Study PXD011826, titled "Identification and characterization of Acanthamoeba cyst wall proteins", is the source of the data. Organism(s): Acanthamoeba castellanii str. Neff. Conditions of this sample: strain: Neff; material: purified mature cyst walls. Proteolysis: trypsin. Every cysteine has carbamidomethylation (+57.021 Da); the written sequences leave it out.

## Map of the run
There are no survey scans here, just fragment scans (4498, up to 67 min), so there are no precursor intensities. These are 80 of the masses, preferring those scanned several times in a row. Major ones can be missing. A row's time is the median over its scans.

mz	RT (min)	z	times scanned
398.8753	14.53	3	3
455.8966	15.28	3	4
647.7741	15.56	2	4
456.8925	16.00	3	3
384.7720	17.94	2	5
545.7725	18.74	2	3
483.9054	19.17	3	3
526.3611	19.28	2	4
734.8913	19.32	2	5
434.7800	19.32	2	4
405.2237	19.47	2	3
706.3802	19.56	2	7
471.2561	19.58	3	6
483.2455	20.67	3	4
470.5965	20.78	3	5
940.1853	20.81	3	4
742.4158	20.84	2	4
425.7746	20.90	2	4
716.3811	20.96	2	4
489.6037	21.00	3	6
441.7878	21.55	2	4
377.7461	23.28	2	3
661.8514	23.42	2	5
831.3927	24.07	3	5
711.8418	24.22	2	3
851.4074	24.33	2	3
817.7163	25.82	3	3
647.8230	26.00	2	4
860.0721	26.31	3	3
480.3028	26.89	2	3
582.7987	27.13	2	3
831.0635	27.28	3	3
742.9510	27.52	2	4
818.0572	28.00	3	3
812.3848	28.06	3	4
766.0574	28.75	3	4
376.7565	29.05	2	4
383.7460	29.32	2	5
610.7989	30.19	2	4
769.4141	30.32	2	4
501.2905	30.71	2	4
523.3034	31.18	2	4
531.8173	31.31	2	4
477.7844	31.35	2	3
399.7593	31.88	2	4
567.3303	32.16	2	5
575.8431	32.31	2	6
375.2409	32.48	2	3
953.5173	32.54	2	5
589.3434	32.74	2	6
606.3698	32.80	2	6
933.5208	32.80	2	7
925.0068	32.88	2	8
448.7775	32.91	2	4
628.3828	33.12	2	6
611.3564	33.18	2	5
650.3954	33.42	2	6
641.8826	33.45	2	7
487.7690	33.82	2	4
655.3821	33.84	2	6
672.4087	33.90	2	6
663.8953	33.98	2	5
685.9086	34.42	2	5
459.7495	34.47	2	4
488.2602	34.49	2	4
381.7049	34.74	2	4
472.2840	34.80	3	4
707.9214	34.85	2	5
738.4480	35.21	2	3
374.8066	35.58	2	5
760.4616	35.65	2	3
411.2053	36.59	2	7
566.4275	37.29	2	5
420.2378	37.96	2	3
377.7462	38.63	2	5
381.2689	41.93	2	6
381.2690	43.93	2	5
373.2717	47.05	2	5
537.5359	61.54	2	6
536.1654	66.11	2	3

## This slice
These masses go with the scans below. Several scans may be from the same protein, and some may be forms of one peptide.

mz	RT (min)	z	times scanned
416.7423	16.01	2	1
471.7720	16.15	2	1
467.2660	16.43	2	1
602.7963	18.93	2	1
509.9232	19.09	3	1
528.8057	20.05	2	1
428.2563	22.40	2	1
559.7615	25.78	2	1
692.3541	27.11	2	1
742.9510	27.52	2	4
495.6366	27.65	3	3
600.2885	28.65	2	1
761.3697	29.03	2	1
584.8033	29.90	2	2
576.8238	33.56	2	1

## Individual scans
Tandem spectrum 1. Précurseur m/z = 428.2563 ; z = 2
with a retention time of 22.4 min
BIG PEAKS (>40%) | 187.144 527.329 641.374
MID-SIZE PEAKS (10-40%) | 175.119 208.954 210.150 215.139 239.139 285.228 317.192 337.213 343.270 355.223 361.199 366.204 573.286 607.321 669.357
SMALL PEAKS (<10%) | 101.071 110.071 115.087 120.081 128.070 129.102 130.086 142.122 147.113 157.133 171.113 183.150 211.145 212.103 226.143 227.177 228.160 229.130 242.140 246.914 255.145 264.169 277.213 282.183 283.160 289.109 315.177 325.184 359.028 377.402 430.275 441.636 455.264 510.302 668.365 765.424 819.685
Assignment: TLNPLAAR
Chance of being right: 0.98
Fragment assignments: 175.119 is y1, 183.150 is internal PL-CO, 187.144 is a2, 211.145 is internal PL, 212.103 is internal NP, 215.139 is b2, 229.130 is y2-NH3, 264.169 is y5++, 282.183 is internal PLA, 317.192 is y3, 430.275 is y4, 510.302 is y5-NH3, 527.329 is y5, 641.374 is y6

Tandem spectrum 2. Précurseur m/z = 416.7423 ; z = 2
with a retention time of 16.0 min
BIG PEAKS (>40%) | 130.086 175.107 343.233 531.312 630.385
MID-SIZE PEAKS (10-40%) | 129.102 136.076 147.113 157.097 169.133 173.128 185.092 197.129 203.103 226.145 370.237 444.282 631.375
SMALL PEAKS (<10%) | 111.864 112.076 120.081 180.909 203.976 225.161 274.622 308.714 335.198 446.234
Assignment: TTVSTPVK
Chance of being right: 0.99
Fragment assignments: 129.102 is y1-H2O, 130.086 is y1-NH3, 147.113 is y1, 169.133 is internal PV-CO, 175.107 is a2, 185.092 is b2-H2O, 197.129 is internal PV, 203.103 is b2, 343.233 is y3, 444.282 is y4, 531.312 is y5, 630.385 is y6

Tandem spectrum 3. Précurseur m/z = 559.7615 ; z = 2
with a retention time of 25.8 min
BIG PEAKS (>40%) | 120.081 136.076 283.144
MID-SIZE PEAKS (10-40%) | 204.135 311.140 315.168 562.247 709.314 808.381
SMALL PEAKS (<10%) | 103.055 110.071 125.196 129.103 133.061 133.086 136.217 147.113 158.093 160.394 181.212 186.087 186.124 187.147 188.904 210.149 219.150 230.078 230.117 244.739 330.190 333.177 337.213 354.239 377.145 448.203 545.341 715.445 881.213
Assignment: FYVFNDEGK
Chance of being right: 0.99
Fragment assignments: 120.081 is imm. F, 129.103 is y1-H2O, 136.076 is imm. Y, 147.113 is y1, 186.124 is y2-H2O, 204.135 is y2, 230.078 is internal ND, 283.144 is a2, 311.140 is b2, 315.168 is y3-H2O, 333.177 is y3, 377.145 is internal FND, 448.203 is y4, 562.247 is y5, 709.314 is y6, 808.381 is y7

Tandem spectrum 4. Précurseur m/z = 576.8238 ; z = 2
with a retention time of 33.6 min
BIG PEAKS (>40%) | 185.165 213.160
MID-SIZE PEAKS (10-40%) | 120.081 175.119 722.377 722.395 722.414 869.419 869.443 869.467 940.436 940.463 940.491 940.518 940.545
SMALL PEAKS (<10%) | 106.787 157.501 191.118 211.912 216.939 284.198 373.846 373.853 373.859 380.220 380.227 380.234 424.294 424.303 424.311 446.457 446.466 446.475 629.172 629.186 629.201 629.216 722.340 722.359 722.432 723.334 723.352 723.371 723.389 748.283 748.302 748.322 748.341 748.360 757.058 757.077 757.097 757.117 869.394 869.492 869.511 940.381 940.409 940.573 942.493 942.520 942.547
Assignment: LVAFGTFLER
Chance of being right: 0.90
Fragment assignments: 120.081 is imm. F, 175.119 is y1, 185.165 is a2, 213.160 is b2, 284.198 is b3, 940.491 is y8

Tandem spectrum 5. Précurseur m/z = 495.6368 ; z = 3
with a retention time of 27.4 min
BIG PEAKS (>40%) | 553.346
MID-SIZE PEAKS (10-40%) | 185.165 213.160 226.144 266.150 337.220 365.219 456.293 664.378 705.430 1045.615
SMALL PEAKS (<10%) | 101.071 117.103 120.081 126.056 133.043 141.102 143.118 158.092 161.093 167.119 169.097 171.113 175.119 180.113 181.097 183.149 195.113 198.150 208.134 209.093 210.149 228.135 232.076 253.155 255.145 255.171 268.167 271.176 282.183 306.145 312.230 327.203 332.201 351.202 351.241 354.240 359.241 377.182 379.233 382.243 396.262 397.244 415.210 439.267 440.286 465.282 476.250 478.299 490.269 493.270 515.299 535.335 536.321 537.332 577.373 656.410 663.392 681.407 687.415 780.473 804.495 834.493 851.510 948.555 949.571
Assignment: IVVQPPAVQPPALR
Chance of being right: 0.99
Fragment assignments: 101.071 is imm. Q, 141.102 is internal PA-CO, 143.118 is internal AV-CO, 158.092 is y1-NH3, 167.119 is internal PP-CO, 169.097 is internal PA, 171.113 is internal AV, 175.119 is y1, 185.165 is a2, 195.113 is internal PP, 213.160 is b2, 228.135 is internal VQ, 266.150 is internal PPA, 268.167 is internal PAV, 271.176 is y2-NH3, 282.183 is internal PAL, 312.230 is b3, 327.203 is internal VVQ, 359.241 is y3, 365.219 is internal PPAV, 379.233 is internal PPAL, 439.267 is y4-NH3, 440.286 is b4, 456.293 is y4, 536.321 is y5-NH3, 553.346 is y5, 664.378 is y6-NH3, 681.407 is y6, 687.415 is b7-H2O, 705.430 is b7, 780.473 is y7, 804.495 is b8, 851.510 is y8, 948.555 is y9, 1045.615 is y10

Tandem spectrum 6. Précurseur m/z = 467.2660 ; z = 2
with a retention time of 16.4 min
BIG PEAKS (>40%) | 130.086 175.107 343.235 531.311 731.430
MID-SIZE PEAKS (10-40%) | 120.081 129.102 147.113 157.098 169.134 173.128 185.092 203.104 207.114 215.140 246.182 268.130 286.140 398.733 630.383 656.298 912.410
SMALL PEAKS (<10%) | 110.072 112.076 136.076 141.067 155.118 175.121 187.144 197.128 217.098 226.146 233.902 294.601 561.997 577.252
Against scan 2, this peptide measures about 101.05 Da heavier. Shared peaks include scan 2's b2, y1, y3, y5 and y6.
Assignment: TTTVSTPVK
Chance of being right: 0.99
Fragment assignments: 129.102 is y1-H2O, 130.086 is y1-NH3, 147.113 is y1, 169.134 is internal PV-CO, 175.107 is a2, 185.092 is b2-H2O, 197.128 is internal PV, 203.104 is b2, 246.182 is y2, 286.140 is b3-H2O, 343.235 is y3, 531.311 is y5, 630.383 is y6, 731.430 is y7

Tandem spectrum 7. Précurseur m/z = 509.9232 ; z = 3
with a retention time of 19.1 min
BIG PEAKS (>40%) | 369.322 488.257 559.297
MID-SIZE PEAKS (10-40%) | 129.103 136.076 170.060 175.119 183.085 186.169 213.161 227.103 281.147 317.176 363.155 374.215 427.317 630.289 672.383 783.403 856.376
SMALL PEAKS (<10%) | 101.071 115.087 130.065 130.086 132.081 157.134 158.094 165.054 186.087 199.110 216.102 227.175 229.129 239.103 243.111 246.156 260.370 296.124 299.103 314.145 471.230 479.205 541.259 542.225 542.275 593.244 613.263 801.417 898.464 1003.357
Assignment: WEKDAPELANQAR
Chance of being right: 0.99
Fragment assignments: 101.071 is imm. Q, 158.094 is y1-NH3, 175.119 is y1, 186.087 is internal AN, 199.110 is internal PE-CO, 227.103 is internal PE, 229.129 is y2-NH3, 243.111 is internal NQ, 246.156 is y2, 314.145 is internal ANQ, 374.215 is y3, 471.230 is y4-NH3, 488.257 is y4, 542.225 is b4-NH3, 542.275 is y5-NH3, 559.297 is y5, 613.263 is b5-NH3, 630.289 is b5, 672.383 is y6, 783.403 is y7-H2O, 801.417 is y7, 856.376 is b7, 898.464 is y8

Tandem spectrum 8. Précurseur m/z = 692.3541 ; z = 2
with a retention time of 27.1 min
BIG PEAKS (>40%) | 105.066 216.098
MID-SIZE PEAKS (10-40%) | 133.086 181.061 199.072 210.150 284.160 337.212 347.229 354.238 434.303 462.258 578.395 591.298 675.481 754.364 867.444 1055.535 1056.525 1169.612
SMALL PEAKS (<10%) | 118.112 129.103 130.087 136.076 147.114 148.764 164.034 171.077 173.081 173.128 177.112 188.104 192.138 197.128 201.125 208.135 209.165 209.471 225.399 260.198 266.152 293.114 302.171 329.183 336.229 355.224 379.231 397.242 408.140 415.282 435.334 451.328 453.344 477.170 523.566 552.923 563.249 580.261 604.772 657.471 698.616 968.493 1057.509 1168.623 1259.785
Assignment: SQLSTIYEDSLK
Chance of being right: 0.99
Fragment assignments: 129.103 is y1-H2O, 130.087 is y1-NH3, 136.076 is imm. Y, 147.114 is y1, 173.128 is internal LS-CO, 188.104 is a2, 199.072 is b2-NH3, 201.125 is internal LS, 216.098 is b2, 260.198 is y2, 284.160 is internal LST-H2O, 293.114 is internal YE, 302.171 is internal LST, 329.183 is b3, 347.229 is y3, 408.140 is internal YED, 462.258 is y4, 591.298 is y5, 754.364 is y6, 867.444 is y7, 968.493 is y8, 1055.535 is y9, 1168.623 is y10

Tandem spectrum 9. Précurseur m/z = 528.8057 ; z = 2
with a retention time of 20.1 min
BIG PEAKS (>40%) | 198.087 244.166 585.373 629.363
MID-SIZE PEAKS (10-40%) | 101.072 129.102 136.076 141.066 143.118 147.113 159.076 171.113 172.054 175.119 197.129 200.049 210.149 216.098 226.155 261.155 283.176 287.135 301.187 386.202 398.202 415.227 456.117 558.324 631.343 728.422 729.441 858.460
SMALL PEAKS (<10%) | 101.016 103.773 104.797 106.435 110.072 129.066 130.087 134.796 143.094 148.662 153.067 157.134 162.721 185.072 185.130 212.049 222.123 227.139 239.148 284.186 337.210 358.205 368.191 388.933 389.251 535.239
Assignment: GTGLVASQVPK
Chance of being right: 0.99
Fragment assignments: 101.072 is imm. Q, 129.102 is y1-H2O, 130.087 is y1-NH3, 141.066 is b2-H2O, 147.113 is y1, 159.076 is b2, 198.087 is b3-H2O, 216.098 is b3, 226.155 is y2-H2O, 227.139 is y2-NH3, 244.166 is y2, 287.135 is internal ASQ, 386.202 is internal VASQ, 558.324 is y5, 629.363 is y6

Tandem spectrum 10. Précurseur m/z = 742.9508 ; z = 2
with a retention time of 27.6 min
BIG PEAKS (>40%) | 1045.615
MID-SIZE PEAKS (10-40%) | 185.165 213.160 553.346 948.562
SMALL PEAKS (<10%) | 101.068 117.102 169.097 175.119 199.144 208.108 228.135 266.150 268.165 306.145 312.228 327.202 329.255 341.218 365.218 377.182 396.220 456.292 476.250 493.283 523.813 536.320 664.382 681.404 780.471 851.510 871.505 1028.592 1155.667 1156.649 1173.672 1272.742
Same neutral mass as scan 5, in a different charge state and at about the same time. Recurring here: that scan's y1, y4, y5, y6, y7, y8, y9 and y10.
Assignment: IVVQPPAVQPPALR
Chance of being right: 0.99
Fragment assignments: 169.097 is internal PA, 175.119 is y1, 185.165 is a2, 199.144 is internal VV, 213.160 is b2, 228.135 is internal VQ, 266.150 is internal PPA, 268.165 is internal PAV, 312.228 is b3, 327.202 is internal VVQ, 365.218 is internal PPAV, 456.292 is y4, 536.320 is y5-NH3, 553.346 is y5, 664.382 is y6-NH3, 681.404 is y6, 780.471 is y7, 851.510 is y8, 948.562 is y9, 1028.592 is y10-NH3, 1045.615 is y10, 1156.649 is y11-NH3, 1173.672 is y11, 1272.742 is y12

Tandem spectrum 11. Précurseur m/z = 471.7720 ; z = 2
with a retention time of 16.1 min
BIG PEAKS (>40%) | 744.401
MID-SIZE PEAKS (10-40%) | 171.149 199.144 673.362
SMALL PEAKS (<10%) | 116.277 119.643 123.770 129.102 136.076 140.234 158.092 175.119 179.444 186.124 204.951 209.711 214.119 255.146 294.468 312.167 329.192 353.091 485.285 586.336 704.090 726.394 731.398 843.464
Assignment: VVASTGVGPR
Chance of being right: 0.99
Fragment assignments: 158.092 is y1-NH3, 171.149 is a2, 175.119 is y1, 199.144 is b2, 214.119 is internal GVG, 255.146 is y2-NH3, 312.167 is y3-NH3, 329.192 is y3, 485.285 is y5, 586.336 is y6, 673.362 is y7, 726.394 is y8-H2O, 744.401 is y8, 843.464 is y9

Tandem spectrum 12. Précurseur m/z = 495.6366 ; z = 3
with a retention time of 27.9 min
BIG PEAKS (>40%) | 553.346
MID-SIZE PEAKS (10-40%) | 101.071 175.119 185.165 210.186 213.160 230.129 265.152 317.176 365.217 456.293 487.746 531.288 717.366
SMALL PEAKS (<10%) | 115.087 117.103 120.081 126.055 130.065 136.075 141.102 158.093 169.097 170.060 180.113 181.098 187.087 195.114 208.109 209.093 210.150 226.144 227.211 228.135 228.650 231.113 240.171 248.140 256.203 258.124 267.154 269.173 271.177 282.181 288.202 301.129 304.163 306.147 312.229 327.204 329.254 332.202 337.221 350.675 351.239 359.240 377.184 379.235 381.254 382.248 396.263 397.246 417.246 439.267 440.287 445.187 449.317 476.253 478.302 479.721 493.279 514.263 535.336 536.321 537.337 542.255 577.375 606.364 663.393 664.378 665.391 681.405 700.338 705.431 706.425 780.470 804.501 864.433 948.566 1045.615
Same precursor as scan 5 and at about the same time. Recurring here: that scan's y1, y3, y4, y5, y6, y7, y9 and y10.
Assignment: IVVQPPAVQPPALR
Chance of being right: 0.99
Fragment assignments: 101.071 is imm. Q, 141.102 is internal PA-CO, 158.093 is y1-NH3, 169.097 is internal PA, 175.119 is y1, 185.165 is a2, 195.114 is internal PP, 213.160 is b2, 228.135 is internal VQ, 228.650 is y4++, 271.177 is y2-NH3, 282.181 is internal PAL, 288.202 is y2, 312.229 is b3, 327.204 is internal VVQ, 359.240 is y3, 365.217 is internal PPAV, 379.235 is internal PPAL, 439.267 is y4-NH3, 440.287 is b4, 456.293 is y4, 493.279 is internal PPAVQ, 536.321 is y5-NH3, 537.337 is b5, 553.346 is y5, 664.378 is y6-NH3, 681.405 is y6, 705.431 is b7, 780.470 is y7, 804.501 is b8, 948.566 is y9, 1045.615 is y10

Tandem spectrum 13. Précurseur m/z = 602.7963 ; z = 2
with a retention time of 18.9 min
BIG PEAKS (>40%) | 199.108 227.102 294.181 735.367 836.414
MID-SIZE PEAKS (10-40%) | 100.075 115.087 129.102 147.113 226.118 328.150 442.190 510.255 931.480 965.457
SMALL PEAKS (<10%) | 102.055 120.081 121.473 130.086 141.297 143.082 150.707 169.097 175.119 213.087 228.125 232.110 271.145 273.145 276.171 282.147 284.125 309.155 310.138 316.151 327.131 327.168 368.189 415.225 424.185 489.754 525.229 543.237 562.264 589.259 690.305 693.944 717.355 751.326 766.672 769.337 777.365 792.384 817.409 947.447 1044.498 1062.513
Assignment: AAPETPQTDFK
Chance of being right: 0.99
Fragment assignments: 102.055 is imm. E, 115.087 is a2, 120.081 is imm. F, 129.102 is y1-H2O, 130.086 is y1-NH3, 143.082 is b2, 147.113 is y1, 169.097 is internal AP, 199.108 is internal TP, 226.118 is internal PQ, 227.102 is internal PE, 276.171 is y2-H2O, 294.181 is y2, 309.155 is internal TPQ-H2O, 310.138 is internal PET-H2O, 327.168 is internal TPQ, 328.150 is internal PET, 368.189 is y6++, 442.190 is internal PQTD, 510.255 is y4, 589.259 is internal PQTDF, 717.355 is y6-H2O, 735.367 is y6, 836.414 is y7, 947.447 is y8-H2O, 965.457 is y8, 1044.498 is y9-H2O, 1062.513 is y9

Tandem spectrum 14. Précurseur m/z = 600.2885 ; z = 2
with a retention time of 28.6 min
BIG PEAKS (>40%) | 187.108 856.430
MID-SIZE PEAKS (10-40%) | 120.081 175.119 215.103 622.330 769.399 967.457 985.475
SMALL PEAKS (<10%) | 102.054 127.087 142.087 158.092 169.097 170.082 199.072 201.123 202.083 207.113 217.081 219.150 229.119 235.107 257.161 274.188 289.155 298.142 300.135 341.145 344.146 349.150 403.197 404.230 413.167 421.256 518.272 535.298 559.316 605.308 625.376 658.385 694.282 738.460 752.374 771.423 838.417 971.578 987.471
Assignment: DVESFSNFVR
Chance of being right: 0.99
Fragment assignments: 102.054 is imm. E, 120.081 is imm. F, 158.092 is y1-NH3, 175.119 is y1, 187.108 is a2, 199.072 is internal ES-H2O, 201.123 is internal VE-CO, 202.083 is internal SN, 207.113 is internal SF-CO, 215.103 is b2, 217.081 is internal ES, 229.119 is internal VE, 235.107 is internal SF, 257.161 is y2-NH3, 274.188 is y2, 344.146 is b3, 349.150 is internal FSN, 404.230 is y3-NH3, 413.167 is b4-H2O, 421.256 is y3, 518.272 is y4-NH3, 535.298 is y4, 605.308 is y5-NH3, 622.330 is y5, 752.374 is y6-NH3, 769.399 is y6, 838.417 is y7-H2O, 856.430 is y7, 967.457 is y8-H2O, 985.475 is y8

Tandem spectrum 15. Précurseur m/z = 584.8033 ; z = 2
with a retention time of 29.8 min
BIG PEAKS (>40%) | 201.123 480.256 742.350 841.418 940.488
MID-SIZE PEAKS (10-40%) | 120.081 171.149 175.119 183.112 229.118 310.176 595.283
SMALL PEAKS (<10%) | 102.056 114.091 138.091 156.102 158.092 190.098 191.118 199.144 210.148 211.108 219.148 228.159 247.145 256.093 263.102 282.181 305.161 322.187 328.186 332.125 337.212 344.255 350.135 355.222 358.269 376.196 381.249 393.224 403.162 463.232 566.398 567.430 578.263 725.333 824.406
Assignment: EVVVFDSAFR
Chance of being right: 0.99
Fragment assignments: 102.056 is a1, 120.081 is imm. F, 158.092 is y1-NH3, 171.149 is internal VV-CO, 175.119 is y1, 199.144 is internal VV, 201.123 is a2, 211.108 is b2-H2O, 219.148 is internal VF-CO, 229.118 is b2, 247.145 is internal VF, 263.102 is internal FD, 305.161 is y2-NH3, 310.176 is b3-H2O, 322.187 is y2, 328.186 is b3, 332.125 is internal FDS-H2O, 350.135 is internal FDS, 376.196 is y3-NH3, 393.224 is y3, 463.232 is y4-NH3, 480.256 is y4, 595.283 is y5, 742.350 is y6, 841.418 is y7, 940.488 is y8

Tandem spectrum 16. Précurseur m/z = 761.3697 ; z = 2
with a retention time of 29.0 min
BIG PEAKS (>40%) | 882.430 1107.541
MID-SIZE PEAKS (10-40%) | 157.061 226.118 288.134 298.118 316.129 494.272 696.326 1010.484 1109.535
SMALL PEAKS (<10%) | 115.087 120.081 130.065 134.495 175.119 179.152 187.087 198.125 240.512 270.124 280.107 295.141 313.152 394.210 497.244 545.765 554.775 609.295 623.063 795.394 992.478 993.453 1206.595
Assignment: EWVPQSVSDFTAR
Chance of being right: 0.99
Fragment assignments: 120.081 is imm. F, 175.119 is y1, 198.125 is internal PQ-CO, 226.118 is internal PQ, 288.134 is a2, 295.141 is internal PQS-H2O, 298.118 is b2-H2O, 313.152 is internal PQS, 316.129 is b2, 494.272 is y4, 497.244 is y9-NH3++, 545.765 is y10-NH3++, 609.295 is y5, 696.326 is y6, 795.394 is y7, 882.430 is y8, 992.478 is y9-H2O, 993.453 is y9-NH3, 1010.484 is y9, 1107.541 is y10, 1206.595 is y11

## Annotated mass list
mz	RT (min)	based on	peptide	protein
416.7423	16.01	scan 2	TTVSTPVK	Inner membrane component domain-containing protein (L8HJ72)
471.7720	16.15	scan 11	VVASTGVGPR	Calciumbinding mitochondrial carrier protein (L8H1J4)
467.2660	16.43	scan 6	TTTVSTPVK	Inner membrane component domain-containing protein (L8HJ72)
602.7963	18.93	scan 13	AAPETPQTDFK	Uncharacterized protein (L8GR48)
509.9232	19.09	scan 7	WEKDAPELANQAR	Uncharacterized protein (L8GR48)
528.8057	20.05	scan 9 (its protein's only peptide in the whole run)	GTGLVASQVPK	Small ribosomal subunit protein uS5 (L8GFS4) (rests on one peptide)
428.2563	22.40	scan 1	TLNPLAAR	Proteasome (Prosome, macropain) 26S subunit, non ATPase, 32, putative (L8GZ19)
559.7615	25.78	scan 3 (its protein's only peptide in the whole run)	FYVFNDEGK	Uncharacterized protein (L8HAX9) (rests on one peptide)
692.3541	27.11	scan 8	SQLSTIYEDSLK	Uncharacterized protein (L8GR48)
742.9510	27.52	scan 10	IVVQPPAVQPPALR	Uncharacterized protein (L8HEB2)
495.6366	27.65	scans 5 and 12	IVVQPPAVQPPALR	Uncharacterized protein (L8HEB2)
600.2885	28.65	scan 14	DVESFSNFVR	Uncharacterized protein (L8GR48)
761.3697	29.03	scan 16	EWVPQSVSDFTAR	Uncharacterized protein (L8GR48)
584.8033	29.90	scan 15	EVVVFDSAFR	TIGR03118 family protein (L8H0S6)
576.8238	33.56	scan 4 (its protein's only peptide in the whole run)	LVAFGTFLER	Trehalosephosphatase (L8H469) (rests on one peptide)

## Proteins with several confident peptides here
- Scans 2 and 6: 2 peptides of Inner membrane component domain-containing protein (ACA1_289930, L8HJ72). These scans cover residues 18-26 of its 210 residues.
- Scans 7, 8, 13, 14 and 16: 5 peptides of Uncharacterized protein (ACA1_321030, L8GR48). These scans cover residues 32-42, 77-102, 363-372 and 379-390 of its 499 residues.